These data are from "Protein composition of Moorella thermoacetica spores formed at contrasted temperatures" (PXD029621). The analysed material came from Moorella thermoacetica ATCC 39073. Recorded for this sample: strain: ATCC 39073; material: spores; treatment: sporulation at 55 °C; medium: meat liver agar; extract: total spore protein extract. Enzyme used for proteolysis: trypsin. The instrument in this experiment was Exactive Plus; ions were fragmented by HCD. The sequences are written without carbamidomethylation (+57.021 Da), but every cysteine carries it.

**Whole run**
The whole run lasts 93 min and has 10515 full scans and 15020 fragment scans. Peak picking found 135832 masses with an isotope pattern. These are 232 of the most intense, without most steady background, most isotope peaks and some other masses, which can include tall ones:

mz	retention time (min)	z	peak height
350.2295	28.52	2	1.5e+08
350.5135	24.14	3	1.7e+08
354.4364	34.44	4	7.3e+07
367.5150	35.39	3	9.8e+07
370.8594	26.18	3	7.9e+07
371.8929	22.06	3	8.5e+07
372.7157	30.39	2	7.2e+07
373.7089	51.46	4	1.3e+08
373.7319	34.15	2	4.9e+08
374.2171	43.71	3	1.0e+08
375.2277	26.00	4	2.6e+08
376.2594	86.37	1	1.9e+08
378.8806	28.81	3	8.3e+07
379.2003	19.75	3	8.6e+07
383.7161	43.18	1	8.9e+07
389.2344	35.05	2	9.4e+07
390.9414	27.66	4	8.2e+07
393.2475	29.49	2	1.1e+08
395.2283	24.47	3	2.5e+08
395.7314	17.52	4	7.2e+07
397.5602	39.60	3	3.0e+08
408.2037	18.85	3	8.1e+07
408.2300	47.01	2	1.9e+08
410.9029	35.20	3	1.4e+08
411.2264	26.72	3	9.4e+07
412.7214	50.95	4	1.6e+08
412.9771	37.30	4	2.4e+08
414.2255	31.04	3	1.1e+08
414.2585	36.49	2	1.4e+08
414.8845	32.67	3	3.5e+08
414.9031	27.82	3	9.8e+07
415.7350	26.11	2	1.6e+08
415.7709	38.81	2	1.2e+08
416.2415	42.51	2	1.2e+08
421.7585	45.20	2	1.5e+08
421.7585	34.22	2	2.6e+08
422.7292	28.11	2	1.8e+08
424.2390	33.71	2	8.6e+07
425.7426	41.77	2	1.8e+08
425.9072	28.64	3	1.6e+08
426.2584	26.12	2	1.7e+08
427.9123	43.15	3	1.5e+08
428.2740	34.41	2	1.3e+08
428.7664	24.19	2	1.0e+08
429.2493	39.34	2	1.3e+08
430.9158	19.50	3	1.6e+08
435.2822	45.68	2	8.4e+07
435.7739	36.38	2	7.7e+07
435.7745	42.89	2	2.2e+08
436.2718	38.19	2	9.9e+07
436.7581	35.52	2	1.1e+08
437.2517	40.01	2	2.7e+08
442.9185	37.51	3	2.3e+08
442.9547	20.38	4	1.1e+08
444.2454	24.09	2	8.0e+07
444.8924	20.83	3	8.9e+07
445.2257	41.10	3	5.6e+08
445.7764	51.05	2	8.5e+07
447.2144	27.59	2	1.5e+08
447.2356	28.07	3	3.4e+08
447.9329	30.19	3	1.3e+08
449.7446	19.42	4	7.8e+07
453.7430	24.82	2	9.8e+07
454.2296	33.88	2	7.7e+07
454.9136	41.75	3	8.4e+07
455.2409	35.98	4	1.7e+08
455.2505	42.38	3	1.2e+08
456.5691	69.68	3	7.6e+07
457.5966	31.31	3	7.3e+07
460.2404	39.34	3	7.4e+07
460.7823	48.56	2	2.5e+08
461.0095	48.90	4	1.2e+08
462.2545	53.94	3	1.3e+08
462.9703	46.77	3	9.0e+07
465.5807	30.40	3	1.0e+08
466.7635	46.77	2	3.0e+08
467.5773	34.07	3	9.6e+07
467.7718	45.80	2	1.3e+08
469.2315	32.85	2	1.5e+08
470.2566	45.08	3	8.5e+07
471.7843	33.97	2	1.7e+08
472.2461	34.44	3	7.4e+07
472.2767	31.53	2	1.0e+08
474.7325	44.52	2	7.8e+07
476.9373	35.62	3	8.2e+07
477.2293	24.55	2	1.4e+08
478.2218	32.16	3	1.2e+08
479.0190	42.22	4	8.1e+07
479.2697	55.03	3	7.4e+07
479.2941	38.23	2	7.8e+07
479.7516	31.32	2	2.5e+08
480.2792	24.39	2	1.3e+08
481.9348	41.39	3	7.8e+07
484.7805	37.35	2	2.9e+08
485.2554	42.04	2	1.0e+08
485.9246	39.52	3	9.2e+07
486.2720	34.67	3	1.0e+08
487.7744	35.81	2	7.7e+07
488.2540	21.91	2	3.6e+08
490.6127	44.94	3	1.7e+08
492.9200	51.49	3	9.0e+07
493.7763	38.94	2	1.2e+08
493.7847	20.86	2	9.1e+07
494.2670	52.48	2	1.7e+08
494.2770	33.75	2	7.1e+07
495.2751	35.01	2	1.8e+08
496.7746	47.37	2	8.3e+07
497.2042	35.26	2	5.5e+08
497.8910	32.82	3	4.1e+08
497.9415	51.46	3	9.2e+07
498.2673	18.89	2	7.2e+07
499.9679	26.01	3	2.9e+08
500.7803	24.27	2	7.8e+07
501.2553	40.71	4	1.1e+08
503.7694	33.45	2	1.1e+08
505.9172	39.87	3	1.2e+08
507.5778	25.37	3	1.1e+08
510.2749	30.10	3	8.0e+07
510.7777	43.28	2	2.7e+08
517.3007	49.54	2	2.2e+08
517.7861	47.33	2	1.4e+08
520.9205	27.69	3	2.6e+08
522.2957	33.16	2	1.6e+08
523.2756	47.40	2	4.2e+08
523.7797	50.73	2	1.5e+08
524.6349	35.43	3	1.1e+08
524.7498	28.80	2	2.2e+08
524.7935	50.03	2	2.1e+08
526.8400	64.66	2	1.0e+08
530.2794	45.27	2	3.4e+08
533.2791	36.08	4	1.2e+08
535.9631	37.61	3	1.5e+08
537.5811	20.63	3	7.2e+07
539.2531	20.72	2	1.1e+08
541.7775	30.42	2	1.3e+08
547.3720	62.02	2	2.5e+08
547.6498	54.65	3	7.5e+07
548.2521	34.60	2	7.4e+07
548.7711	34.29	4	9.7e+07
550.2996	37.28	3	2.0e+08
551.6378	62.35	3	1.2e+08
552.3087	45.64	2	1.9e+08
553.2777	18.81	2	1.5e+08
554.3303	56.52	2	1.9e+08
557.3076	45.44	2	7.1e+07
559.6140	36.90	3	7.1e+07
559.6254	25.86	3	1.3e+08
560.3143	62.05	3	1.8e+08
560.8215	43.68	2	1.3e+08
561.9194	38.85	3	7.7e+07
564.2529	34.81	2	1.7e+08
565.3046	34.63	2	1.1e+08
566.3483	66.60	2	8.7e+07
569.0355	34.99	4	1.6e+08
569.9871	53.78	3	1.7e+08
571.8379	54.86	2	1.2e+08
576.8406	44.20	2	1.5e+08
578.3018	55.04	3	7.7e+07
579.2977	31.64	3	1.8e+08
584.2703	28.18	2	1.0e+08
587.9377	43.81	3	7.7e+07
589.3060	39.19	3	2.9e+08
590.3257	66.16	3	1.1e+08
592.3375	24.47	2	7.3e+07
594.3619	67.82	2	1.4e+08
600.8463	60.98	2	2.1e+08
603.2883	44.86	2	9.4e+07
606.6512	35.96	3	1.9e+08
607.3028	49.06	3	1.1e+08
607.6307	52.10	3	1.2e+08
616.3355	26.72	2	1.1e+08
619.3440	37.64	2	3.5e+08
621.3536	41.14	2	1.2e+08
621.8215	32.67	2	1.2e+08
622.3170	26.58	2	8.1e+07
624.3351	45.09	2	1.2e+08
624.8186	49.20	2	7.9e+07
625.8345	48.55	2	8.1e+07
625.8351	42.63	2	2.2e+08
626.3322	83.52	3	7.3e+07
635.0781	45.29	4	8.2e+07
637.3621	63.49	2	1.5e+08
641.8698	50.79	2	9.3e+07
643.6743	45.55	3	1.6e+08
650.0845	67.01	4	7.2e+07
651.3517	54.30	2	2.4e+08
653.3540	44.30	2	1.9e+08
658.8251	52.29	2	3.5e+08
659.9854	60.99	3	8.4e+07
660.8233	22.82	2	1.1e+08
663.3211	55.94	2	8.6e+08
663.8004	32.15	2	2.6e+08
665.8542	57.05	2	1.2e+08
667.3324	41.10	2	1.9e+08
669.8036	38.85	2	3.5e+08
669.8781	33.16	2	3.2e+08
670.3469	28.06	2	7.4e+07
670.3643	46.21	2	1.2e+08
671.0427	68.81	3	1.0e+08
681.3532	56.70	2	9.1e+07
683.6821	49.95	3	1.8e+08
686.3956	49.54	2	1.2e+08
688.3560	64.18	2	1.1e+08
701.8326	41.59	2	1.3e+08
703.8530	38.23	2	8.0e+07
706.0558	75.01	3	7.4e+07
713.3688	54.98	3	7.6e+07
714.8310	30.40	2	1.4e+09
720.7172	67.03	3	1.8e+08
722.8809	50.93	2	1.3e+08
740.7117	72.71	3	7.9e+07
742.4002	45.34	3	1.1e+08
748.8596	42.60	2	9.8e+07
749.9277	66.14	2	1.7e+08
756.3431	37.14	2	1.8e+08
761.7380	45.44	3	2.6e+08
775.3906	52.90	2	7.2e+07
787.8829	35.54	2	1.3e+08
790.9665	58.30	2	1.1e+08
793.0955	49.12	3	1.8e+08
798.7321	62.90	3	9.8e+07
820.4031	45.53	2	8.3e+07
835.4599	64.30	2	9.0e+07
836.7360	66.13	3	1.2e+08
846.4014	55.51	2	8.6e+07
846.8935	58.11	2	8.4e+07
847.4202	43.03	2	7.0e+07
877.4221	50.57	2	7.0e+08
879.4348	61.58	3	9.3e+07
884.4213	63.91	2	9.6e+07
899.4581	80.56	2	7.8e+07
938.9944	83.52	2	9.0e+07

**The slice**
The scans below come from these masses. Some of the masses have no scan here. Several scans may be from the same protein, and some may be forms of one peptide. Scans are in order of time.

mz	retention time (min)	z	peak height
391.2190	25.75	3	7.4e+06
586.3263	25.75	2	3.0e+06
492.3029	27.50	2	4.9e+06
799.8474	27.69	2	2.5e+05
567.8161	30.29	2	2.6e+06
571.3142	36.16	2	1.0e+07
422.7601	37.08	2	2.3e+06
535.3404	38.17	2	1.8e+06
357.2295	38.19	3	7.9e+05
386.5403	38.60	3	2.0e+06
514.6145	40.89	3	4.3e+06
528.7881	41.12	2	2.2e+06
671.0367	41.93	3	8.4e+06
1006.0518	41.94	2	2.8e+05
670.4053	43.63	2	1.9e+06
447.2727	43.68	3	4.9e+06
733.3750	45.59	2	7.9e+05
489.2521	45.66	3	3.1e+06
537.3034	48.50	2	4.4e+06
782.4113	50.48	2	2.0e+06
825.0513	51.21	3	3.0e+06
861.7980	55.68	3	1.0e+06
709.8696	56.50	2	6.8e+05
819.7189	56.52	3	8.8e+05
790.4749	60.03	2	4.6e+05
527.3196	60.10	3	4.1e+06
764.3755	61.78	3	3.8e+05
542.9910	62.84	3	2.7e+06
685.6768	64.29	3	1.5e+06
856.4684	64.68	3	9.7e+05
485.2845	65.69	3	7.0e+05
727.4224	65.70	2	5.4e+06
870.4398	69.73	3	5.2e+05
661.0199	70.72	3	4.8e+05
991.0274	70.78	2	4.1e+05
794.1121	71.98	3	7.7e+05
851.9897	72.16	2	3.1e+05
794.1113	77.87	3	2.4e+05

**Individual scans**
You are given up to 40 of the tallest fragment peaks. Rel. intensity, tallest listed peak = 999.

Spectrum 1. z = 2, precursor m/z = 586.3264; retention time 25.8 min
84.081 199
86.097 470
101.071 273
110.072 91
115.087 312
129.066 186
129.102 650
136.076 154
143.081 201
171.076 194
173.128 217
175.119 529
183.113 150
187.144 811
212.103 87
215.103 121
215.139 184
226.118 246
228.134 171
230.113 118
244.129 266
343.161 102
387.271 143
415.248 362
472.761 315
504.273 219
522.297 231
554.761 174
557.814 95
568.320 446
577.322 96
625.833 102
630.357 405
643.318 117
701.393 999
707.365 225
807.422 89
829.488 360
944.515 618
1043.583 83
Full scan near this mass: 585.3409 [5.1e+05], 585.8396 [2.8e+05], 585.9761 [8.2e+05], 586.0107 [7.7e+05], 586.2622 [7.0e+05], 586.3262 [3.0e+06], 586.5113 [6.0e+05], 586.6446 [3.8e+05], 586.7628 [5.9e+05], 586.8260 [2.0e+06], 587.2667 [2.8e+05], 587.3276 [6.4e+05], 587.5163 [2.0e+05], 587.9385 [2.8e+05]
Peptide: GAVDKANELVR
ID confidence: very high, 99%
Alternatives: none in contention
Peak identities: 175.119 -> y1, 387.271 -> y3, 630.357 -> y5, 701.393 -> y6, 829.488 -> y7, 415.248 -> y7++, 944.515 -> y8, 472.761 -> y8++, 1043.583 -> y9, 522.297 -> y9++, 557.814 -> y10++, 129.066 -> b2, 228.134 -> b3, 343.161 -> b4, 101.071 -> a2, 577.322 -> prec-H2O++, 215.103 -> VD internal, 244.129 -> DK internal, 84.081 -> Imm-K-NH3, 86.097 -> Imm-L/I

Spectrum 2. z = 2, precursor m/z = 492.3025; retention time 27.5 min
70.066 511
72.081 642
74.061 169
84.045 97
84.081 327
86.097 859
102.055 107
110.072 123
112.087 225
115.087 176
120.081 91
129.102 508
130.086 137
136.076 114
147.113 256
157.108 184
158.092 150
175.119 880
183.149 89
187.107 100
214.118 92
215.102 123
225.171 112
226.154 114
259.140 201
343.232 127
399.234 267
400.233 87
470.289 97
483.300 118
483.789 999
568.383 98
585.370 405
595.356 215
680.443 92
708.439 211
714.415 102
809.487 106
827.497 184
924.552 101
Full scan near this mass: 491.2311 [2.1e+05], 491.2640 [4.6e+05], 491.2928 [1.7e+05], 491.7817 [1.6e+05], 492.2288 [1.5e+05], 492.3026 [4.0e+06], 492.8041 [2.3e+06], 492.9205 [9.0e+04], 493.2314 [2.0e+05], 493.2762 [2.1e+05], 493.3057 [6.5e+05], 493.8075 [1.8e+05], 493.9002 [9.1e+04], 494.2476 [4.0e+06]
Peptide: RLEPVLTR
ID confidence: very high, 99%
Alternatives: none in contention
Peak identities: 175.119 -> y1, 585.370 -> y5, 714.415 -> y6, 827.497 -> y7, 399.234 -> b3, 595.356 -> b5, 708.439 -> b6, 809.487 -> b7, 157.108 -> y1-H2O, 158.092 -> y1-NH3, 259.140 -> y2-NH3, 680.443 -> a6, 483.300 -> prec-H2O++, 483.789 -> prec-NH3++, 70.066 -> Imm-P, 72.081 -> Imm-V, 74.061 -> Imm-T, 84.045 -> Imm-E-H2O, 86.097 -> Imm-L/I, 102.055 -> Imm-E, 112.087 -> Imm-R-NH3

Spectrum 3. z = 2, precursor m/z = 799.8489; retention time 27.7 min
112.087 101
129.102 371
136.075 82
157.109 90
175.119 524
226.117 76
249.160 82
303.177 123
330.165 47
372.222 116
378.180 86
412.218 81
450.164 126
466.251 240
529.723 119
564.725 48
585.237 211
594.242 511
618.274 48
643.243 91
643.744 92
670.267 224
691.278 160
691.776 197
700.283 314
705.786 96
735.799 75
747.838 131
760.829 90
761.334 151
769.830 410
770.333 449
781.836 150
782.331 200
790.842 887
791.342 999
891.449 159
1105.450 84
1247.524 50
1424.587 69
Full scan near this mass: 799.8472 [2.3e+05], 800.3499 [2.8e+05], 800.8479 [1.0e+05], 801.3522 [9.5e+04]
Peptide: unknown

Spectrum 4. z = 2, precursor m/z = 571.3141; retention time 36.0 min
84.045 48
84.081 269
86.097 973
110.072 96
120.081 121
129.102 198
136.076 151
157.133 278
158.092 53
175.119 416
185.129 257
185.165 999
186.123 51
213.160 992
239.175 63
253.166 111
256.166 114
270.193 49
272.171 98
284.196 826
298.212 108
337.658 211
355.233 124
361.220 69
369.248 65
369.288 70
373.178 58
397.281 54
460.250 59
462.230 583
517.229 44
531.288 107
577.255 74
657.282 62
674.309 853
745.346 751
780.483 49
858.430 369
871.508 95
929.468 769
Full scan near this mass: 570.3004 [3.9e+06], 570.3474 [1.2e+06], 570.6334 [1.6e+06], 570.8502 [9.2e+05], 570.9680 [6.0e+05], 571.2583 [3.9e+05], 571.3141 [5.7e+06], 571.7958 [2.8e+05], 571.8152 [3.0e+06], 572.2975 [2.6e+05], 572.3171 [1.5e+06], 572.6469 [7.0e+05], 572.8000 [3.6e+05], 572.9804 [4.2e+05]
Peptide: VLAIAPDTGER
ID confidence: very high, 99%
Alternatives: none in contention
Peak identities: 175.119 -> y1, 462.230 -> y4, 577.255 -> y5, 674.309 -> y6, 337.658 -> y6++, 745.346 -> y7, 373.178 -> y7++, 858.430 -> y8, 929.468 -> y9, 213.160 -> b2, 284.196 -> b3, 397.281 -> b4, 158.092 -> y1-NH3, 657.282 -> y6-NH3, 185.165 -> a2, 369.288 -> a4, 157.133 -> LA-CO internal, 185.129 -> LA internal, 256.166 -> AIA internal, 298.212 -> LAI internal, 369.248 -> LAIA internal, 84.045 -> Imm-E-H2O, 86.097 -> Imm-L/I

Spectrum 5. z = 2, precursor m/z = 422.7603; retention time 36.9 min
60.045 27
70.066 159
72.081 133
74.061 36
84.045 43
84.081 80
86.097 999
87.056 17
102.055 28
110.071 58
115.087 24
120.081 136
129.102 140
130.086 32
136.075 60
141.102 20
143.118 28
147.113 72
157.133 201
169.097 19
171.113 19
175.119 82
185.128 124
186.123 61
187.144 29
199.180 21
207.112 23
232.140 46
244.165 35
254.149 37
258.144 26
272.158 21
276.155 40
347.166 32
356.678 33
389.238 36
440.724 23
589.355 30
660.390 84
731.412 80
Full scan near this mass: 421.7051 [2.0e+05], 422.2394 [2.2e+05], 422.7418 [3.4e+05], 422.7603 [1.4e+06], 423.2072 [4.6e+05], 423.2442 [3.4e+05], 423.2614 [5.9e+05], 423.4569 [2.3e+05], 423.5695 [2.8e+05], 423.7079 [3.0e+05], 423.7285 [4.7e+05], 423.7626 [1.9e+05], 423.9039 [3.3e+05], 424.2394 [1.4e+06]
Peptide: LAASLLEK
ID confidence: very high, 99%
Alternatives: none in contention
Peak identities: 147.113 -> y1, 276.155 -> y2, 389.238 -> y3, 589.355 -> y5, 660.390 -> y6, 185.128 -> b2, 129.102 -> y1-H2O, 130.086 -> y1-NH3, 258.144 -> y2-H2O, 157.133 -> a2, 254.149 -> ASL-H2O internal, 272.158 -> ASL internal, 60.045 -> Imm-S, 84.045 -> Imm-E-H2O, 84.081 -> Imm-K-NH3, 86.097 -> Imm-L/I, 102.055 -> Imm-E

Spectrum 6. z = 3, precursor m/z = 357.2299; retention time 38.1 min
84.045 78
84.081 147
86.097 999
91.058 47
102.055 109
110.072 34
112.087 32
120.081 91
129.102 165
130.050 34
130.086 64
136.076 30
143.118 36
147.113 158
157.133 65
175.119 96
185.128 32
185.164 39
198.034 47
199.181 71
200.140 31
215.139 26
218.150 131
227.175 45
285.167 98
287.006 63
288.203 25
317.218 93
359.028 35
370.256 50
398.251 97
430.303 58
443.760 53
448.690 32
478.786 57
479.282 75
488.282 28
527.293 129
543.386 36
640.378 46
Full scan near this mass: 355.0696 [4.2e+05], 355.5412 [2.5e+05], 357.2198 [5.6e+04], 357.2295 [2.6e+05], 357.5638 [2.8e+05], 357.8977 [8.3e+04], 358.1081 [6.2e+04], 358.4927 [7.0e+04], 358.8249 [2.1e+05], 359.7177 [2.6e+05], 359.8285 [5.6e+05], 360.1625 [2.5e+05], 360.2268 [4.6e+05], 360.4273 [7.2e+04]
Peptide: RQLELLVAK
ID confidence: very high, 99%
Alternatives: none in contention
Peak identities: 147.113 -> y1, 218.150 -> y2, 317.218 -> y3, 430.303 -> y4, 543.386 -> y5, 285.167 -> b2, 398.251 -> b3, 527.293 -> b4, 640.378 -> b5, 129.102 -> y1-H2O, 130.086 -> y1-NH3, 200.140 -> y2-H2O, 370.256 -> a3, 199.181 -> LL-CO internal, 227.175 -> LL internal, 84.045 -> Imm-E-H2O, 84.081 -> Imm-K-NH3, 86.097 -> Imm-L/I, 102.055 -> Imm-E, 112.087 -> Imm-R-NH3

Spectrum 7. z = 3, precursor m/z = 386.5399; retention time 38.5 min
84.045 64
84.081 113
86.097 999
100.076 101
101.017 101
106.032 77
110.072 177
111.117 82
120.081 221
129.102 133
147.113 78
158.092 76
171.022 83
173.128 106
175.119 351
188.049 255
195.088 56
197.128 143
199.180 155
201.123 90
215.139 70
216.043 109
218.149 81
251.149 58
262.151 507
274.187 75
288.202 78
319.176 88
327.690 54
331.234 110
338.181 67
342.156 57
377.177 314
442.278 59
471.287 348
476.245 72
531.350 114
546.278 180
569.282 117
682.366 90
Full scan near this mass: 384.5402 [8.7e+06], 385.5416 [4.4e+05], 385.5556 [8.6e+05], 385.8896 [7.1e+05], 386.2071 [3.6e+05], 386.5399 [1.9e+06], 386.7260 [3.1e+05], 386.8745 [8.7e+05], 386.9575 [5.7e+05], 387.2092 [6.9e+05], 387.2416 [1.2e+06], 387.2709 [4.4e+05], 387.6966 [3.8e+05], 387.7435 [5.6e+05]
Peptide: FGHLNLVDSR
ID confidence: very high, 99%
Alternatives: none in contention
Peak identities: 175.119 -> y1, 262.151 -> y2, 377.177 -> y3, 476.245 -> y4, 342.156 -> b3, 569.282 -> b5, 682.366 -> b6, 158.092 -> y1-NH3, 195.088 -> GH internal, 251.149 -> HL internal, 86.097 -> Imm-L/I, 110.072 -> Imm-H, 120.081 -> Imm-F

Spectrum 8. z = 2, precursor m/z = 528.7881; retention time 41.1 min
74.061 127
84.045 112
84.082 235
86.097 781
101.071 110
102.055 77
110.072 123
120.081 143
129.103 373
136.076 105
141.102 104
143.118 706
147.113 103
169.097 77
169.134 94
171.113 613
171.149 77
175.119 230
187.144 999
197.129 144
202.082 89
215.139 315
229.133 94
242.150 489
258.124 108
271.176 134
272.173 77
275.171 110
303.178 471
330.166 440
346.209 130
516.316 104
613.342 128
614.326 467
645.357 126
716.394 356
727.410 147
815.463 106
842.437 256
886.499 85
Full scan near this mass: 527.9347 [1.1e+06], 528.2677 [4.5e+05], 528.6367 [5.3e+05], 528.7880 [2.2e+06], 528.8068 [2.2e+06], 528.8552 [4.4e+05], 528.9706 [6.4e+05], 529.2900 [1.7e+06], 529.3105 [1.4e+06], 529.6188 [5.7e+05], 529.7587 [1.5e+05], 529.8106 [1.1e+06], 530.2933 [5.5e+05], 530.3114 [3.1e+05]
Peptide: TLDLPVDQR
ID confidence: very high, 99%
Alternatives: none in contention
Peak identities: 175.119 -> y1, 303.178 -> y2, 614.326 -> y5, 727.410 -> y6, 842.437 -> y7, 215.139 -> b2, 330.166 -> b3, 197.129 -> b2-H2O, 74.061 -> a1, 187.144 -> a2, 84.045 -> Imm-Q-NH3, 86.097 -> Imm-L/I, 101.071 -> Imm-Q
Looks chimeric with: GLAVAEAVAGAK (2+), giving 147.113 -> y1, 171.113 -> b2, 242.150 -> b3, 275.171 -> y3, 346.209 -> y4, 516.316 -> y6, 645.357 -> y7, 716.394 -> y8, 815.463 -> y9, 886.499 -> y10

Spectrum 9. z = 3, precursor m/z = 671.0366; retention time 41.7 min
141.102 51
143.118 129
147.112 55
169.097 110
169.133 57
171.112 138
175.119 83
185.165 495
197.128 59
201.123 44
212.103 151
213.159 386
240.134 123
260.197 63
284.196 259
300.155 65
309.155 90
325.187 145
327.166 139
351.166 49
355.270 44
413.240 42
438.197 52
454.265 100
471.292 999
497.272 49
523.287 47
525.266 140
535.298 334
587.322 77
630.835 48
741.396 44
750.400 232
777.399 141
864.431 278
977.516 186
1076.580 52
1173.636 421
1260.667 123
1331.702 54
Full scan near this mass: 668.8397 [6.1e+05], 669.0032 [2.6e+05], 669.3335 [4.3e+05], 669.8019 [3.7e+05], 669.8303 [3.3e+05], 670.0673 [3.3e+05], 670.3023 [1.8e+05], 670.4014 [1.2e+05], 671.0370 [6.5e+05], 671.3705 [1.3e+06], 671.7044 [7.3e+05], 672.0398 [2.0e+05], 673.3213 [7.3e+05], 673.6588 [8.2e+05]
Peptide: IVAVEPAASPVLSGGQPGPHK
ID confidence: very high, 99%
Alternatives: none in contention
Peak identities: 147.112 -> y1, 535.298 -> y5, 777.399 -> y8, 864.431 -> y9, 977.516 -> y10, 1076.580 -> y11, 1173.636 -> y12, 587.322 -> y12++, 1260.667 -> y13, 630.835 -> y13++, 1331.702 -> y14, 750.400 -> y16++, 213.159 -> b2, 284.196 -> b3, 741.396 -> y16-H2O++, 185.165 -> a2, 141.102 -> PA-CO internal, 143.118 -> VA-CO internal, 169.097 -> PA internal, 169.133 -> PV-CO internal, 171.112 -> VA internal, 197.128 -> PV internal, 201.123 -> LS internal, 240.134 -> PAA internal, 300.155 -> AVE internal, 327.166 -> PAAS internal, 454.265 -> PVLSG internal, 523.287 -> PAASPV internal

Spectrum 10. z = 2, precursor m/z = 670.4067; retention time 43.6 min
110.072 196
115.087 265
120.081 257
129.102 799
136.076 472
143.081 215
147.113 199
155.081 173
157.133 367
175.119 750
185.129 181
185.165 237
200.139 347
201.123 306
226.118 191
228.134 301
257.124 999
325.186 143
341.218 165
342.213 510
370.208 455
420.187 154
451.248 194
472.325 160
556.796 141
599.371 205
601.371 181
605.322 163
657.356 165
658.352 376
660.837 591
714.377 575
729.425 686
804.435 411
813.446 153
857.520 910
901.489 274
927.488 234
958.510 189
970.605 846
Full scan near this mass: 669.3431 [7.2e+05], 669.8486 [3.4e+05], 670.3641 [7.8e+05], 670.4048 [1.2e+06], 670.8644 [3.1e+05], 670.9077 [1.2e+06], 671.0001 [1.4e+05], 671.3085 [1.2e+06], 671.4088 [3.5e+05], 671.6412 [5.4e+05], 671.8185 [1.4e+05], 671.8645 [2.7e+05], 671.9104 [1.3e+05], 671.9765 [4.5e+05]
Peptide: AANILKQEILAR
ID confidence: very high, 99%
Alternatives: none in contention
Peak identities: 175.119 -> y1, 472.325 -> y4, 601.371 -> y5, 729.425 -> y6, 857.520 -> y7, 970.605 -> y8, 599.371 -> y10++, 143.081 -> b2, 257.124 -> b3, 370.208 -> b4, 342.213 -> y3-NH3, 115.087 -> a2, 200.139 -> NI-CO internal, 228.134 -> NI internal, 341.218 -> NIL internal
Looks chimeric with: ALDLNVGPAVQDK (2+), giving 147.113 -> y1, 185.129 -> b2, 657.356 -> y6, 714.377 -> y7, 813.446 -> y8, 927.488 -> y9

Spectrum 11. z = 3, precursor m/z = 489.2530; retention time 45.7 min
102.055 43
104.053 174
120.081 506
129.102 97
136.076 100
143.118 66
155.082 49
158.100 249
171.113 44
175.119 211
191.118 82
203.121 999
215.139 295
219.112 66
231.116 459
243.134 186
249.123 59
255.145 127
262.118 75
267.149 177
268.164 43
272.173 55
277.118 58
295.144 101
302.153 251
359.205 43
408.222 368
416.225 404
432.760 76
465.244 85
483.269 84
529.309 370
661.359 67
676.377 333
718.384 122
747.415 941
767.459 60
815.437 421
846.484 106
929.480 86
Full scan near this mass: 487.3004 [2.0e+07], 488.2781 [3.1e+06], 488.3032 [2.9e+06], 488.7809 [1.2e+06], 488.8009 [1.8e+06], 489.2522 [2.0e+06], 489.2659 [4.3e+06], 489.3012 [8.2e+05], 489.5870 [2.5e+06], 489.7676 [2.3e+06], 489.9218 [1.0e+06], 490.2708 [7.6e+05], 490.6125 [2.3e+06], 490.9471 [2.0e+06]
Peptide: IEFFNPGGSVKDR
ID confidence: very high, 99%
Alternatives: none in contention
Peak identities: 175.119 -> y1, 661.359 -> y6, 718.384 -> y7, 815.437 -> y8, 408.222 -> y8++, 929.480 -> y9, 465.244 -> y9++, 243.134 -> b2, 215.139 -> a2, 102.055 -> Imm-E, 120.081 -> Imm-F

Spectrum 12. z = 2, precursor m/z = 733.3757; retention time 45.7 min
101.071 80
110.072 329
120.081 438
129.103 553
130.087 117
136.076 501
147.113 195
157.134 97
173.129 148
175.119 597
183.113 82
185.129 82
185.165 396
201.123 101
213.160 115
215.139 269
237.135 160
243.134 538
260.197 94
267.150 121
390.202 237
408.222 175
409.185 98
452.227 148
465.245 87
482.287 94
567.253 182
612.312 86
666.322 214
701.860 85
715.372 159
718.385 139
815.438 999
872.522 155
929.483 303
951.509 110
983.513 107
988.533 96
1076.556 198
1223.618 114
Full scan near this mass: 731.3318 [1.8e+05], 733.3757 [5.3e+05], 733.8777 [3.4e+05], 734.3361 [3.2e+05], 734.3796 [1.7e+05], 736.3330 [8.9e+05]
The same neutral mass as scan 11, at another charge and at about the same time. Shared peaks include that scan's b2, y1, y7, y8, y8++, y9 and y9++.
Peptide: IEFFNPGGSVKDR
ID confidence: very high, 99%
Alternatives: none in contention
Peak identities: 175.119 -> y1, 718.385 -> y7, 815.438 -> y8, 408.222 -> y8++, 929.483 -> y9, 465.245 -> y9++, 1076.556 -> y10, 1223.618 -> y11, 612.312 -> y11++, 243.134 -> b2, 390.202 -> b3, 215.139 -> a2, 409.185 -> FFN internal, 120.081 -> Imm-F

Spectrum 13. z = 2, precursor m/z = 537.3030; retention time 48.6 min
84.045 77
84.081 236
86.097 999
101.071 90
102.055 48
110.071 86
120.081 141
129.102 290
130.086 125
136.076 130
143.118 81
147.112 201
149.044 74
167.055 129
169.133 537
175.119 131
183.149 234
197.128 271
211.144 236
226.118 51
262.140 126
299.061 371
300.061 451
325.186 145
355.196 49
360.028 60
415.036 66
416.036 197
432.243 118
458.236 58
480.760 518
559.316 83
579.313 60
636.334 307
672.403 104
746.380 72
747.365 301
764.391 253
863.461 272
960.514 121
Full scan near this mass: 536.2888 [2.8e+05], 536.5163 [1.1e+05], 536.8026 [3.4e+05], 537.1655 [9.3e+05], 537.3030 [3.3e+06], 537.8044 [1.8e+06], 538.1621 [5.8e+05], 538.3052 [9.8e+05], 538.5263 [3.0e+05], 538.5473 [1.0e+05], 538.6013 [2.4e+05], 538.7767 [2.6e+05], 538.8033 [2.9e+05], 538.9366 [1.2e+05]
Peptide: LPVQGFGLDK
ID confidence: very high, 99%
Alternatives: none in contention
Peak identities: 147.112 -> y1, 262.140 -> y2, 432.243 -> y4, 579.313 -> y5, 636.334 -> y6, 764.391 -> y7, 863.461 -> y8, 960.514 -> y9, 480.760 -> y9++, 211.144 -> b2, 129.102 -> y1-H2O, 130.086 -> y1-NH3, 746.380 -> y7-H2O, 747.365 -> y7-NH3, 183.149 -> a2, 169.133 -> PV-CO internal, 197.128 -> PV internal, 325.186 -> PVQ internal, 84.045 -> Imm-Q-NH3, 84.081 -> Imm-K-NH3, 86.097 -> Imm-L/I, 101.071 -> Imm-Q, 120.081 -> Imm-F

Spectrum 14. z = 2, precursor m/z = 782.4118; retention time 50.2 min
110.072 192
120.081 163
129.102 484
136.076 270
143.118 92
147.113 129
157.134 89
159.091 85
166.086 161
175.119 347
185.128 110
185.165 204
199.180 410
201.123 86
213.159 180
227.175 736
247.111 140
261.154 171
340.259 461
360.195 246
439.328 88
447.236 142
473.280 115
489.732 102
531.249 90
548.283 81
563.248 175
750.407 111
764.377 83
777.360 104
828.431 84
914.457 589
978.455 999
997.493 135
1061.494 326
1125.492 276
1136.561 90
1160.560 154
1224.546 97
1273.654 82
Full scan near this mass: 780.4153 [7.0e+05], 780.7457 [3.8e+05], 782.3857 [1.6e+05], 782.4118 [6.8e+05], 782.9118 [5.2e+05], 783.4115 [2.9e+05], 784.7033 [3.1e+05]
Peptide: LILVM[Oxidation]PETM[Oxidation]SIER
ID confidence: high, 90%
Alternatives: none in contention
Peak identities: 175.119 -> y1, 978.455 -> y8, 489.732 -> y8++, 1125.492 -> y9, 563.248 -> y9++, 227.175 -> b2, 340.259 -> b3, 439.328 -> b4, 914.457 -> y8-CH4SO, 1061.494 -> y9-CH4SO, 531.249 -> y9-CH4SO++, 1160.560 -> y10-CH4SO, 199.180 -> a2, 750.407 -> prec-CH4SO++, 185.165 -> LV-CO internal, 201.123 -> SI internal, 213.159 -> LV internal, 247.111 -> VM[Oxidation] internal, 360.195 -> LVM[Oxidation] internal, 473.280 -> ILVM[Oxidation] internal

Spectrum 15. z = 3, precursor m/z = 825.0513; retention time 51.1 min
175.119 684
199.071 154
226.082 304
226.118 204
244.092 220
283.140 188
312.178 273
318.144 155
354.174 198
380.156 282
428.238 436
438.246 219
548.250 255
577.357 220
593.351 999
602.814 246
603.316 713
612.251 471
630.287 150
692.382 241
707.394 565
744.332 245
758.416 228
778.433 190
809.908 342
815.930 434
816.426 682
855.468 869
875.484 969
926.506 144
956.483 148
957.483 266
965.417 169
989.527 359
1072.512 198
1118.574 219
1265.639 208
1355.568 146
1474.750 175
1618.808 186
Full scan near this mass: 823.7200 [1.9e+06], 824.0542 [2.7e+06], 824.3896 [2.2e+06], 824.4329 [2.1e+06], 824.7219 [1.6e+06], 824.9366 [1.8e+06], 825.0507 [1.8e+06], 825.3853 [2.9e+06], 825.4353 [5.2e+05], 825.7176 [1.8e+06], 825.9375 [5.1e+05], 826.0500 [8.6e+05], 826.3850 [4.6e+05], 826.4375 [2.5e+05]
Peptide: ENPGYFM[Oxidation]PQQFENPANPAIHR
ID confidence: very high, 99%
Alternatives: none in contention
Peak identities: 175.119 -> y1, 312.178 -> y2, 593.351 -> y5, 707.394 -> y6, 778.433 -> y7, 875.484 -> y8, 438.246 -> y8++, 989.527 -> y9, 1118.574 -> y10, 1265.639 -> y11, 1618.808 -> y14, 809.908 -> y14++, 244.092 -> b2, 1355.568 -> b11, 226.082 -> b2-H2O, 380.156 -> b4-H2O, 226.118 -> PQ internal, 283.140 -> NPA internal, 318.144 -> PGY internal, 354.174 -> PQQ internal, 612.251 -> PGYFM[Oxidation] internal, 630.287 -> PQQFE internal, 744.332 -> PQQFEN internal

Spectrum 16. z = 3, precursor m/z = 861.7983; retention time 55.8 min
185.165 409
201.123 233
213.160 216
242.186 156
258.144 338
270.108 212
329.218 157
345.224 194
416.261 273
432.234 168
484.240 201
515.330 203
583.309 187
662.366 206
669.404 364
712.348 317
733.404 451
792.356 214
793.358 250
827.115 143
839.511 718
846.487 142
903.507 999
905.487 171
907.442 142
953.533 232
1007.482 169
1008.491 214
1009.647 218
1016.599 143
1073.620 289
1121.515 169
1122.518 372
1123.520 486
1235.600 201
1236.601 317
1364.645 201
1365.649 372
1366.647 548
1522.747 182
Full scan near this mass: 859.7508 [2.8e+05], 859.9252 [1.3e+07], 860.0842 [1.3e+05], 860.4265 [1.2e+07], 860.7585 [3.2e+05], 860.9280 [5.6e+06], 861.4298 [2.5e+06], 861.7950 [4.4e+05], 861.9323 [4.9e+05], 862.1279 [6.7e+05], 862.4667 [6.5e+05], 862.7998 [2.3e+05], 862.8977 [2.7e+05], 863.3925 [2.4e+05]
Peptide: LKPGDTIVEPTSGNTGIGLAM[Oxidation]VAAVR
ID confidence: high, 90%
Alternatives: none in contention
Peak identities: 345.224 -> y3, 416.261 -> y4, 515.330 -> y5, 662.366 -> y6, 733.404 -> y7, 846.487 -> y8, 903.507 -> y9, 1016.599 -> y10, 1073.620 -> y11, 242.186 -> b2, 953.533 -> b9, 669.404 -> y7-CH4SO, 839.511 -> y9-CH4SO, 270.108 -> PGD internal, 484.240 -> PGDTI internal, 583.309 -> PGDTIV internal

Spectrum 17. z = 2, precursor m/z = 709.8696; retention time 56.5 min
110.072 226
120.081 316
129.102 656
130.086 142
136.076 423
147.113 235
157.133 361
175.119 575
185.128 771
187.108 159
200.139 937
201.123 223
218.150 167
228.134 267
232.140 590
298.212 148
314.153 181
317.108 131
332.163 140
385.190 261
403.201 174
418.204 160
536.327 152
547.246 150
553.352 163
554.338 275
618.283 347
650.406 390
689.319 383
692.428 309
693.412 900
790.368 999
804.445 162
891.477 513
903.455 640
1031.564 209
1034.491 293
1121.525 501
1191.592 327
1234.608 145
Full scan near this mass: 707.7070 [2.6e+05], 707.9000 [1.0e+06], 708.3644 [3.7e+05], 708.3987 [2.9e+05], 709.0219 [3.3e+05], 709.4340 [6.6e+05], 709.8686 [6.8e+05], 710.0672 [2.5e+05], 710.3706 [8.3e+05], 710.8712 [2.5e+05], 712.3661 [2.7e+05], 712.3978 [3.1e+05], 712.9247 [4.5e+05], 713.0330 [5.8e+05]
Peptide: IALSMITAAEADGR
ID confidence: very high, 99%
Alternatives: none in contention
Peak identities: 175.119 -> y1, 232.140 -> y2, 418.204 -> y4, 547.246 -> y5, 618.283 -> y6, 689.319 -> y7, 790.368 -> y8, 903.455 -> y9, 1034.491 -> y10, 1121.525 -> y11, 1234.608 -> y12, 185.128 -> b2, 298.212 -> b3, 157.133 -> a2, 201.123 -> LS internal, 314.153 -> LSM-H2O internal, 332.163 -> LSM internal, 403.201 -> ALSM internal

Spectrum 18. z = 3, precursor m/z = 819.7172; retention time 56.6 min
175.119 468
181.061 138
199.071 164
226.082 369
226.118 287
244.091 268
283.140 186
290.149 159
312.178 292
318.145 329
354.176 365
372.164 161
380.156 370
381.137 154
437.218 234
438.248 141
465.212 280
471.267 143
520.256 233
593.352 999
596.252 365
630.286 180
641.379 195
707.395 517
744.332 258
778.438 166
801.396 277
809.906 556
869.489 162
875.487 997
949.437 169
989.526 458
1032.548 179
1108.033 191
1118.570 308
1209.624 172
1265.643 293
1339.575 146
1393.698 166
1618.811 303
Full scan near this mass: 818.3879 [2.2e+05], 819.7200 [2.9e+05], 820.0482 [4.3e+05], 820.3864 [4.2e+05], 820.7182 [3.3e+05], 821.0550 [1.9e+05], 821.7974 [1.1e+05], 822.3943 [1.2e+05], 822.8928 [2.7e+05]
Compared with scan 15, the neutral mass is about 16.00 Da lighter. The peaks in common include scan 15's y7, y8, y8++, y9, y10, y11, y14 and y14++. Moved by the same mass: scan 15's b11 to 1339.575.
Peptide: ENPGYFMPQQFENPANPAIHR
ID confidence: very high, 99%
Alternatives: none in contention
Peak identities: 175.119 -> y1, 312.178 -> y2, 593.352 -> y5, 707.395 -> y6, 778.438 -> y7, 875.487 -> y8, 438.248 -> y8++, 989.526 -> y9, 1118.570 -> y10, 1265.643 -> y11, 1393.698 -> y12, 1618.811 -> y14, 809.906 -> y14++, 244.091 -> b2, 1339.575 -> b11, 801.396 -> y14-NH3++, 226.082 -> b2-H2O, 380.156 -> b4-H2O, 381.137 -> b4-NH3, 226.118 -> PQ internal, 283.140 -> NPA internal, 318.145 -> PGY internal, 354.176 -> PQQ internal, 465.212 -> PGYF internal, 596.252 -> PGYFM internal, 630.286 -> PQQFE internal, 744.332 -> PQQFEN internal

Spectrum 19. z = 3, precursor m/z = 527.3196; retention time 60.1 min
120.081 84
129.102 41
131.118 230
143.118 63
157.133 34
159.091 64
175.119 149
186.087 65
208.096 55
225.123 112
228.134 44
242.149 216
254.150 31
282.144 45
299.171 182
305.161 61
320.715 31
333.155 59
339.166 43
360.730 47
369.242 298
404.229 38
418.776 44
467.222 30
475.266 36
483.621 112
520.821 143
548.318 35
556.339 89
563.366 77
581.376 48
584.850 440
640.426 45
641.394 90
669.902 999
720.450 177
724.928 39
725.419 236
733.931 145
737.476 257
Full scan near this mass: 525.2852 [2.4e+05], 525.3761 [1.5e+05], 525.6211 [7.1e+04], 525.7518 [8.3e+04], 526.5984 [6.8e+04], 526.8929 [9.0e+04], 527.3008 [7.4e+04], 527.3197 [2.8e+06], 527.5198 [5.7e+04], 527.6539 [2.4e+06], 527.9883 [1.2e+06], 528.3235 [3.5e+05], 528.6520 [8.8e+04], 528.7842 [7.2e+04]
Peptide: IQGIGAGFVPPVLRR
ID confidence: very high, 99%
Alternatives: none in contention
Peak identities: 175.119 -> y1, 640.426 -> y5, 320.715 -> y5++, 737.476 -> y6, 369.242 -> y6++, 418.776 -> y7++, 520.821 -> y9++, 556.339 -> y10++, 584.850 -> y11++, 641.394 -> y12++, 669.902 -> y13++, 733.931 -> y14++, 242.149 -> b2, 299.171 -> b3, 720.450 -> y6-NH3, 360.730 -> y6-NH3++, 725.419 -> y14-NH3++, 225.123 -> b2-NH3, 282.144 -> b3-NH3, 186.087 -> QG internal, 228.134 -> GIG internal, 333.155 -> GAGF internal, 563.366 -> PPVLR internal, 120.081 -> Imm-F

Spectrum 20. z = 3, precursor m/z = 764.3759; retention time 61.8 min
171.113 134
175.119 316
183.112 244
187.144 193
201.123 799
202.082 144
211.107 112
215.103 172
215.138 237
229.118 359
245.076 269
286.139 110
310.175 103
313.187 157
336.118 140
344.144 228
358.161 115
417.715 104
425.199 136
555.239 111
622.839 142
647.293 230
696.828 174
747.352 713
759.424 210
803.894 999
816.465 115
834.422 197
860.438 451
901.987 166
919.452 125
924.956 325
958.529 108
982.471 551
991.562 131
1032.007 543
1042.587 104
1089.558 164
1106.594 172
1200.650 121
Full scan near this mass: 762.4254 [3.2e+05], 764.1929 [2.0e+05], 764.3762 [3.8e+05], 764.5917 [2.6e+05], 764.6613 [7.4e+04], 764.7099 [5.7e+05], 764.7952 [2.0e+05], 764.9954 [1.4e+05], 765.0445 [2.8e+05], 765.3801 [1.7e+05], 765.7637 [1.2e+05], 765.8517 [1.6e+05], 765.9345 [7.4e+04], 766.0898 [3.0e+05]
Peptide: EVVDEIITVTNEDAMETARR
ID confidence: very high, 99%
Alternatives: none in contention
Peak identities: 175.119 -> y1, 834.422 -> y7, 417.715 -> y7++, 647.293 -> y11++, 696.828 -> y12++, 747.352 -> y13++, 803.894 -> y14++, 860.438 -> y15++, 924.956 -> y16++, 982.471 -> y17++, 1032.007 -> y18++, 229.118 -> b2, 211.107 -> b2-H2O, 310.175 -> b3-H2O, 425.199 -> b4-H2O, 201.123 -> a2, 187.144 -> IT-CO internal, 215.103 -> VD internal, 215.138 -> IT internal, 245.076 -> DE internal, 344.144 -> VDE internal, 358.161 -> DEI internal

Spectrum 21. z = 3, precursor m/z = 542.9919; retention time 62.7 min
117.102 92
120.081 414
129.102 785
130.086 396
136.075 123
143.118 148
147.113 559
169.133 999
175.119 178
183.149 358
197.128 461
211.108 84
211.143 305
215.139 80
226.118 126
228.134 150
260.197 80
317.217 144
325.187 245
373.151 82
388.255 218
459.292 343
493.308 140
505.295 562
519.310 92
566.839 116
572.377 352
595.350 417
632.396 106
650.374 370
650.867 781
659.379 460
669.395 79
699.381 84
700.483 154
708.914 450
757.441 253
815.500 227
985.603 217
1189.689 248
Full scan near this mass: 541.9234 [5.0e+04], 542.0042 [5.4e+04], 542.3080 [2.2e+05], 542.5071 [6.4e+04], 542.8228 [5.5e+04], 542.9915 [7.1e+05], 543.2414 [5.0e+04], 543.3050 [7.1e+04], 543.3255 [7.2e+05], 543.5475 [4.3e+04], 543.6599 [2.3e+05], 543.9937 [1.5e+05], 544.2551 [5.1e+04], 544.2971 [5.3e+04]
Relative to scan 13, the neutral mass is about 553.36 Da heavier. Recurring here: scan 13's b2 and y1. Moved by the same mass, divided by the ion's charge: that scan's y2 to 815.500 (y8 here), y4 to 985.603 (y10 here), y6 to 1189.689 (y12 here), y9++ to 757.441 (y15++ here).
Peptide: LPVQGFGLDKLAAGIK
ID confidence: very high, 99%
Alternatives: none in contention
Peak identities: 147.113 -> y1, 260.197 -> y2, 317.217 -> y3, 388.255 -> y4, 459.292 -> y5, 572.377 -> y6, 815.500 -> y8, 985.603 -> y10, 493.308 -> y10++, 566.839 -> y11++, 1189.689 -> y12, 595.350 -> y12++, 659.379 -> y13++, 708.914 -> y14++, 757.441 -> y15++, 505.295 -> y15+++, 211.143 -> b2, 699.381 -> b7, 129.102 -> y1-H2O, 130.086 -> y1-NH3, 650.374 -> y13-H2O++, 650.867 -> y13-NH3++, 183.149 -> a2, 169.133 -> PV-CO internal, 197.128 -> PV internal, 228.134 -> VQ internal, 325.187 -> PVQ internal, 120.081 -> Imm-F

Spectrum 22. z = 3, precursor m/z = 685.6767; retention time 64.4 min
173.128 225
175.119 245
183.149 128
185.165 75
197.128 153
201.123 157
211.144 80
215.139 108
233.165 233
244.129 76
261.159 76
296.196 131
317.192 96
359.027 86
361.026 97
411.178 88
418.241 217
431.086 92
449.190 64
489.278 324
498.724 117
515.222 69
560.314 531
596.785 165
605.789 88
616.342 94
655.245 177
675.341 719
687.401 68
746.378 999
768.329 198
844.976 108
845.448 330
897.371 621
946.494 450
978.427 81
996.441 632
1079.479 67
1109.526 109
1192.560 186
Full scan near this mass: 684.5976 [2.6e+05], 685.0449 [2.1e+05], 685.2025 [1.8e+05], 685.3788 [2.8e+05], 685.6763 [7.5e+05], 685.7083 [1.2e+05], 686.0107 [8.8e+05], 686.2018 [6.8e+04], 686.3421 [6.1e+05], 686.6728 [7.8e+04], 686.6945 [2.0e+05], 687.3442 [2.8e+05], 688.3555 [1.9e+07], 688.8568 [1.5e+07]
Peptide: SWHDEIEVITVADAATAAR
ID confidence: very high, 99%
Alternatives: none in contention
Peak identities: 175.119 -> y1, 317.192 -> y3, 418.241 -> y4, 489.278 -> y5, 560.314 -> y6, 675.341 -> y7, 746.378 -> y8, 845.448 -> y9, 946.494 -> y10, 411.178 -> b3, 655.245 -> b5, 768.329 -> b6, 897.371 -> b7, 449.190 -> b7++, 996.441 -> b8, 498.724 -> b8++, 1109.526 -> b9, 605.789 -> b10++, 978.427 -> b8-H2O, 1192.560 -> b10-H2O, 596.785 -> b10-H2O++, 173.128 -> TV-CO internal, 197.128 -> IT-H2O internal, 201.123 -> TV internal, 215.139 -> IT internal, 244.129 -> AAT internal

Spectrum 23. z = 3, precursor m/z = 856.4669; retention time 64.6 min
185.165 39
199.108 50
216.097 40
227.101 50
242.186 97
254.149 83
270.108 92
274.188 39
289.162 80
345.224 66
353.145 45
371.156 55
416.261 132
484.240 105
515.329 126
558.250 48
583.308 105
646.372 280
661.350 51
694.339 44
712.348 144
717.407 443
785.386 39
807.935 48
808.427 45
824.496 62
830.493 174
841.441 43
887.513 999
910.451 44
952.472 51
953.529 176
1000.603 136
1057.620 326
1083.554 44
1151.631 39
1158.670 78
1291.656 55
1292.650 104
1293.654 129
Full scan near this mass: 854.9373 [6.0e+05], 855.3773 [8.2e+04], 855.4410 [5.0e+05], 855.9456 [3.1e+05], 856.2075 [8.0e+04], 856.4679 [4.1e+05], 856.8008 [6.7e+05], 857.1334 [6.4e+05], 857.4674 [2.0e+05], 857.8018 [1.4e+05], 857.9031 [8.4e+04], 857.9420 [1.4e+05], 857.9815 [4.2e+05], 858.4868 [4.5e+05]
Relative to scan 16, the neutral mass is about 15.99 Da lighter. Shared peaks include that scan's b2, b9, y3, y4 and y5. Shifted by that mass: that scan's y6 to 646.372, y7 to 717.407, y8 to 830.493, y9 to 887.513, y10 to 1000.603.
Peptide: LKPGDTIVEPTSGNTGIGLAMVAAVR
ID confidence: very high, 99%
Alternatives: none in contention
Peak identities: 274.188 -> y2, 345.224 -> y3, 416.261 -> y4, 515.329 -> y5, 646.372 -> y6, 717.407 -> y7, 830.493 -> y8, 887.513 -> y9, 1000.603 -> y10, 1057.620 -> y11, 1158.670 -> y12, 807.935 -> y17++, 242.186 -> b2, 824.496 -> b8, 953.529 -> b9, 1151.631 -> b11, 199.108 -> PT internal, 216.097 -> NT internal, 227.101 -> EP internal, 270.108 -> PGD internal, 371.156 -> PGDT internal, 484.240 -> PGDTI internal, 558.250 -> PTSGNT internal, 583.308 -> PGDTIV internal

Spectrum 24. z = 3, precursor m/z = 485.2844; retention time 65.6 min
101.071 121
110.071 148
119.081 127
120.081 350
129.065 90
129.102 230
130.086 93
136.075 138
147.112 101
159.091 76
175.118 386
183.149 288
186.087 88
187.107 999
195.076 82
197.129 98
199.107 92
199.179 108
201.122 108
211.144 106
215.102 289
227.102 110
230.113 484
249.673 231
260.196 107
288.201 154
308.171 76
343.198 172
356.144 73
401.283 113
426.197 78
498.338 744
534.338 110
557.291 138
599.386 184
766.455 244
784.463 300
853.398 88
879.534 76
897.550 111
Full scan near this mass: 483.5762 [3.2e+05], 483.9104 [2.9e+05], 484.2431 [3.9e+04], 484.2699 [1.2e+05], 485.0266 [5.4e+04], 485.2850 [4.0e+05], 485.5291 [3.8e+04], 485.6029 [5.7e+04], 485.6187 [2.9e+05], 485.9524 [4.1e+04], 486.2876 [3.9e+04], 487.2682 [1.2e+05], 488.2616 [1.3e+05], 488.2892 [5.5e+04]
Peptide: DVTQLIGQTPILR
ID confidence: very high, 99%
Alternatives: none in contention
Peak identities: 175.118 -> y1, 288.201 -> y2, 401.283 -> y3, 498.338 -> y4, 249.673 -> y4++, 599.386 -> y5, 784.463 -> y7, 897.550 -> y8, 215.102 -> b2, 557.291 -> b5, 766.455 -> y7-H2O, 879.534 -> y8-H2O, 426.197 -> b4-H2O, 187.107 -> a2, 183.149 -> PI-CO internal, 186.087 -> GQ internal, 199.107 -> TP internal, 201.122 -> VT internal, 211.144 -> PI internal, 230.113 -> TQ internal, 343.198 -> TQL internal, 101.071 -> Imm-Q

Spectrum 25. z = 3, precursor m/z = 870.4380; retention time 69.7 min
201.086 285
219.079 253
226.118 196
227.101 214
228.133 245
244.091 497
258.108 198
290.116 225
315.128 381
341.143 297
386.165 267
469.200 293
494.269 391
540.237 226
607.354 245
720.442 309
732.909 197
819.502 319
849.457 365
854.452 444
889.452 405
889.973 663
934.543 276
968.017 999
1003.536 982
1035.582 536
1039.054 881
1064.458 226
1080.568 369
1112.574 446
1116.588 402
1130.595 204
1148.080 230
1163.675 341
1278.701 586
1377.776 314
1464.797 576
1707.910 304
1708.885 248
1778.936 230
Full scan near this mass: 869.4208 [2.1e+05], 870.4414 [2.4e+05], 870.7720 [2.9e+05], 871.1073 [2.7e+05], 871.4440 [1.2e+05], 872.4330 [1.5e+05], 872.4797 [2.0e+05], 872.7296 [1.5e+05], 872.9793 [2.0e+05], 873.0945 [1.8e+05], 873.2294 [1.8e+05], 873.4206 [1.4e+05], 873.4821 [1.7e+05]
Peptide: GGEAAM[Oxidation]AAGVAGWSVDKTDVLIFATR
ID confidence: very high, 99%
Alternatives: none in contention
Peak identities: 494.269 -> y4, 607.354 -> y5, 720.442 -> y6, 819.502 -> y7, 934.543 -> y8, 1035.582 -> y9, 1163.675 -> y10, 1278.701 -> y11, 1377.776 -> y12, 1464.797 -> y13, 732.909 -> y13++, 1707.910 -> y15, 854.452 -> y15++, 1778.936 -> y16, 889.973 -> y16++, 968.017 -> y18++, 1003.536 -> y19++, 1039.054 -> y20++, 1112.574 -> y21++, 1148.080 -> y22++, 244.091 -> b3, 315.128 -> b4, 386.165 -> b5, 1080.568 -> y21-CH4SO++, 469.200 -> b6-CH4SO, 540.237 -> b7-CH4SO, 201.086 -> EA internal, 219.079 -> AM[Oxidation] internal, 228.133 -> AGV internal, 258.108 -> GEA internal, 290.116 -> AAM[Oxidation] internal

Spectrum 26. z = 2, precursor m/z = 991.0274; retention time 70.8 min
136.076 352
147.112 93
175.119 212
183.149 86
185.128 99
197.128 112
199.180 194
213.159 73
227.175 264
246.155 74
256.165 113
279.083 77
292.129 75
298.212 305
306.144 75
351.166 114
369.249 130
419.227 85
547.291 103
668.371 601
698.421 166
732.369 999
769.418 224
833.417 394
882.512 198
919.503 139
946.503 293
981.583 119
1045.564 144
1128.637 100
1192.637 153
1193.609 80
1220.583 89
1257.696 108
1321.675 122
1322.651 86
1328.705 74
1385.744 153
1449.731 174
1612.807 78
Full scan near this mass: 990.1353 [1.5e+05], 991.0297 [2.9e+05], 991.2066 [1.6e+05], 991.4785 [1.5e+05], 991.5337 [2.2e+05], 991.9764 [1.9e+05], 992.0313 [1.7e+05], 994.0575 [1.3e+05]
Peptide: LLAAYGAEFVLTPGNLGM[Oxidation]K
ID confidence: very high, 99%
Alternatives: none in contention
Peak identities: 147.112 -> y1, 351.166 -> y3, 732.369 -> y7, 833.417 -> y8, 946.503 -> y9, 1045.564 -> y10, 1192.637 -> y11, 1321.675 -> y12, 1449.731 -> y14, 1612.807 -> y15, 227.175 -> b2, 298.212 -> b3, 369.249 -> b4, 668.371 -> y7-CH4SO, 769.418 -> y8-CH4SO, 1128.637 -> y11-CH4SO, 1328.705 -> b13-H2O, 1385.744 -> b14-H2O, 199.180 -> a2, 185.128 -> LA internal, 213.159 -> VL internal, 256.165 -> LAA internal, 292.129 -> AYG internal, 306.144 -> AAY internal, 419.227 -> LAAY internal, 136.076 -> Imm-Y

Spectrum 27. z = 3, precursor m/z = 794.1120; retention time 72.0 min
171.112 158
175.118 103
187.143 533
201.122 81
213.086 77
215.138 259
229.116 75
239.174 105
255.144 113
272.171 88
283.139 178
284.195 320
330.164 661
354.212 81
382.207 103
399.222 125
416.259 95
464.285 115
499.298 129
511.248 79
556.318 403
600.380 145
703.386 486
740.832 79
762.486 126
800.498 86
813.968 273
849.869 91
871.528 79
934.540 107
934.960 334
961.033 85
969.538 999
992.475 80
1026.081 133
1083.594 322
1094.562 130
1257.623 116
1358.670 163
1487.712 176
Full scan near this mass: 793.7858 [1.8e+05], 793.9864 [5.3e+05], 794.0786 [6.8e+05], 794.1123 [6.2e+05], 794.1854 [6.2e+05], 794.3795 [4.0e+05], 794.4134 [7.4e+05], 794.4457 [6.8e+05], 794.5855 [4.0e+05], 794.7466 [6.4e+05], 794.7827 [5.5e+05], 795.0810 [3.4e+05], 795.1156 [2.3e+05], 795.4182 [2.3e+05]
Relative to scan 8, the neutral mass is about 1323.75 Da heavier. Shared peaks include that scan's b2, b3 and y1.
Peptide: TLDLPVDQRLEGTAATVALGIAR
ID confidence: high, 90%
Alternatives: none in contention
Peak identities: 175.118 -> y1, 416.259 -> y4, 600.380 -> y6, 800.498 -> y8, 871.528 -> y9, 813.968 -> y16++, 969.538 -> y19++, 1026.081 -> y20++, 1083.594 -> y21++, 215.138 -> b2, 330.164 -> b3, 961.033 -> y19-NH3++, 187.143 -> a2, 201.122 -> TV internal, 229.116 -> LD internal
Looks chimeric with: LGLLDPANVETYCGDGLKGFLK (3+), giving 171.112 -> b2, 284.195 -> b3, 464.285 -> y4, 762.486 -> y7, 1094.562 -> y10, 1257.623 -> y11, 1358.670 -> y12, 1487.712 -> y13

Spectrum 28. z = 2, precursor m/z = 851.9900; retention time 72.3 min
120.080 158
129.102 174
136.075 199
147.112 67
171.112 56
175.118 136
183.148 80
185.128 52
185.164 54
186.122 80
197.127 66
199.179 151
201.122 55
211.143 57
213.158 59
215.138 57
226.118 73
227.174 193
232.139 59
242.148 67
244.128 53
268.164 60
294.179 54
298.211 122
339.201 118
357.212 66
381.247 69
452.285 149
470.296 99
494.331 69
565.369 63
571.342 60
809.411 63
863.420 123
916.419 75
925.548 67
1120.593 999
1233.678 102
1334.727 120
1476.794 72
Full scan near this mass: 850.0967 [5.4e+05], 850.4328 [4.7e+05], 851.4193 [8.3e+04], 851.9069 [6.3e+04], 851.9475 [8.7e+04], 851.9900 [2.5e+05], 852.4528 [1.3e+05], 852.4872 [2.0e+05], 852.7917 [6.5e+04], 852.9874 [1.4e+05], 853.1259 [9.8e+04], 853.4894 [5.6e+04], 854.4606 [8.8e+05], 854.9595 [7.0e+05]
Peptide: LLAATLPTLTLAYEGR
ID confidence: very high, 99%
Alternatives: none in contention
Peak identities: 175.118 -> y1, 232.139 -> y2, 809.411 -> y7, 1120.593 -> y10, 1233.678 -> y11, 1334.727 -> y12, 1476.794 -> y14, 227.174 -> b2, 298.211 -> b3, 470.296 -> b5, 452.285 -> b5-H2O, 565.369 -> b6-H2O, 199.179 -> a2, 183.148 -> LP-CO internal, 185.128 -> LA internal, 197.127 -> TL-H2O internal, 211.143 -> LP internal, 215.138 -> TL internal, 226.118 -> AAT-H2O internal, 244.128 -> AAT internal, 357.212 -> LAAT internal, 136.075 -> Imm-Y

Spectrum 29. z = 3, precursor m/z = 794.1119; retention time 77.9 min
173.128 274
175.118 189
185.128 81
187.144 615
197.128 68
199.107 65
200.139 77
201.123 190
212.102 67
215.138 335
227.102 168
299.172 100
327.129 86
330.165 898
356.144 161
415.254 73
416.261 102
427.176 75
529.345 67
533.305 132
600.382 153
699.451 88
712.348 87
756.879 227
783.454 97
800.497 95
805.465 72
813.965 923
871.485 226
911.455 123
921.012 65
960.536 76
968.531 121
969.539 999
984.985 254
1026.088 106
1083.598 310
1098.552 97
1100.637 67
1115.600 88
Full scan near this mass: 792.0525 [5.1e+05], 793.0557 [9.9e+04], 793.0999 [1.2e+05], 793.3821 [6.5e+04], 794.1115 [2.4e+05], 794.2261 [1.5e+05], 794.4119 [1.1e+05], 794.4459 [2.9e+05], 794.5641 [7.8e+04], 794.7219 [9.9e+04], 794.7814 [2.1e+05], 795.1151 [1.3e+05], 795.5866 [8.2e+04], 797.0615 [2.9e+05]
The same precursor as scan 27, but 6 min later. The peaks in common include that scan's y1, y4, y6, y8, y16++, y19++, y20++ and y21++.
Peptide: TLDLPVDQRLEGTAATVALGIAR
ID confidence: very high, 99%
Alternatives: none in contention
Peak identities: 175.118 -> y1, 416.261 -> y4, 529.345 -> y5, 600.382 -> y6, 699.451 -> y7, 800.497 -> y8, 1100.637 -> y12, 813.965 -> y16++, 871.485 -> y17++, 921.012 -> y18++, 969.539 -> y19++, 1026.088 -> y20++, 1083.598 -> y21++, 215.138 -> b2, 330.165 -> b3, 960.536 -> y19-H2O++, 197.128 -> b2-H2O, 187.144 -> a2, 173.128 -> TV-CO internal, 185.128 -> AL internal, 201.123 -> TV internal

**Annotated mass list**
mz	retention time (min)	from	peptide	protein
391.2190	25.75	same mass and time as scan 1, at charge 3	GAVDKANELVR	Cysteine synthase (Q2RHT1)
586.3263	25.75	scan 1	GAVDKANELVR	Cysteine synthase (Q2RHT1)
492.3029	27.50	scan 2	RLEPVLTR	Dihydropteroate synthase (Q2RM90)
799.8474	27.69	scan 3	not assigned	-
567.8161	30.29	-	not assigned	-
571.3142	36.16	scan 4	VLAIAPDTGER	Cysteine synthase (Q2RHT1)
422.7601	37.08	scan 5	LAASLLEK	Phosphoesterase, RecJ-like protein (Q2RJM3)
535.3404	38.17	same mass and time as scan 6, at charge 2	RQLELLVAK	Dihydropteroate synthase (Q2RM90)
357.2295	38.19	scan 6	RQLELLVAK	Dihydropteroate synthase (Q2RM90)
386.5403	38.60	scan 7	FGHLNLVDSR	Phosphoesterase, RecJ-like protein (Q2RJM3)
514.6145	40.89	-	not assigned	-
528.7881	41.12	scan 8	TLDLPVDQR	Dihydropteroate synthase (Q2RM90)
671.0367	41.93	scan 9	IVAVEPAASPVLSGGQPGPHK	Cysteine synthase (Q2RHT1)
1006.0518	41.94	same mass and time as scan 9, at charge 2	IVAVEPAASPVLSGGQPGPHK	Cysteine synthase (Q2RHT1)
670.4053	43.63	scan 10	AANILKQEILAR	Dihydropteroate synthase (Q2RM90)
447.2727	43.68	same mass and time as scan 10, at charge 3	AANILKQEILAR	Dihydropteroate synthase (Q2RM90)
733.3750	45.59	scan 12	IEFFNPGGSVKDR	Cysteine synthase (Q2RHT1)
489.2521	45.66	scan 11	IEFFNPGGSVKDR	Cysteine synthase (Q2RHT1)
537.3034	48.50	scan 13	LPVQGFGLDK	Dihydropteroate synthase (Q2RM90)
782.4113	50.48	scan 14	LILVM[Oxidation]PETM[Oxidation]SIER	Cysteine synthase (Q2RHT1)
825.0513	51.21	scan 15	ENPGYFM[Oxidation]PQQFENPANPAIHR	Cysteine synthase (Q2RHT1)
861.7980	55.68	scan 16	LKPGDTIVEPTSGNTGIGLAM[Oxidation]VAAVR	Cysteine synthase (Q2RHT1)
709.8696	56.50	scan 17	IALSMITAAEADGR	Cysteine synthase (Q2RHT1)
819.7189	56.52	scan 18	ENPGYFMPQQFENPANPAIHR	Cysteine synthase (Q2RHT1)
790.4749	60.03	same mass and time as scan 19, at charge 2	IQGIGAGFVPPVLRR	Cysteine synthase (Q2RHT1)
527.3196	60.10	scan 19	IQGIGAGFVPPVLRR	Cysteine synthase (Q2RHT1)
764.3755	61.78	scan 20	EVVDEIITVTNEDAMETARR	Cysteine synthase (Q2RHT1)
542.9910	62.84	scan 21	LPVQGFGLDKLAAGIK	Dihydropteroate synthase (Q2RM90)
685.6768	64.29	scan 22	SWHDEIEVITVADAATAAR	Dihydropteroate synthase (Q2RM90)
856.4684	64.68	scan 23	LKPGDTIVEPTSGNTGIGLAMVAAVR	Cysteine synthase (Q2RHT1)
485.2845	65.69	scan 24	DVTQLIGQTPILR	Cysteine synthase (Q2RHT1)
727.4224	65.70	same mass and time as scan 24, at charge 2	DVTQLIGQTPILR	Cysteine synthase (Q2RHT1)
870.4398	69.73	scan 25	GGEAAM[Oxidation]AAGVAGWSVDKTDVLIFATR	Dihydropteroate synthase (Q2RM90)
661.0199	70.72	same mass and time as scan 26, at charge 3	LLAAYGAEFVLTPGNLGM[Oxidation]K	Cysteine synthase (Q2RHT1)
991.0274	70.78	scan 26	LLAAYGAEFVLTPGNLGM[Oxidation]K	Cysteine synthase (Q2RHT1)
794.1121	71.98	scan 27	TLDLPVDQRLEGTAATVALGIAR	Dihydropteroate synthase (Q2RM90)
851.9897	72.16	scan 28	LLAATLPTLTLAYEGR	Phosphoesterase, RecJ-like protein (Q2RJM3)
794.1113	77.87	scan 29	TLDLPVDQRLEGTAATVALGIAR	Dihydropteroate synthase (Q2RM90)

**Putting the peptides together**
- Scans 1, 4, 9, 11, 12, 14, 15, 16, 17, 18, 19, 20, 23, 24 and 26: 12 peptides of Cysteine synthase (Moth_1706, Q2RHT1). These scans cover residues 6-18, 33-85, 89-101, 104-154, 198-253 and 286-296 of its 306 residues.
- Scans 2, 6, 8, 10, 13, 21, 22, 25, 27 and 29: 9 peptides of Dihydropteroate synthase (Moth_0110, Q2RM90). These scans cover residues 2-20, 53-115, 204-211 and 348-370 of its 402 residues.
- Scans 5, 7 and 28: 3 peptides of Phosphoesterase, RecJ-like protein (Moth_1052, Q2RJM3). These scans cover residues 120-129, 179-186 and 208-223 of its 322 residues.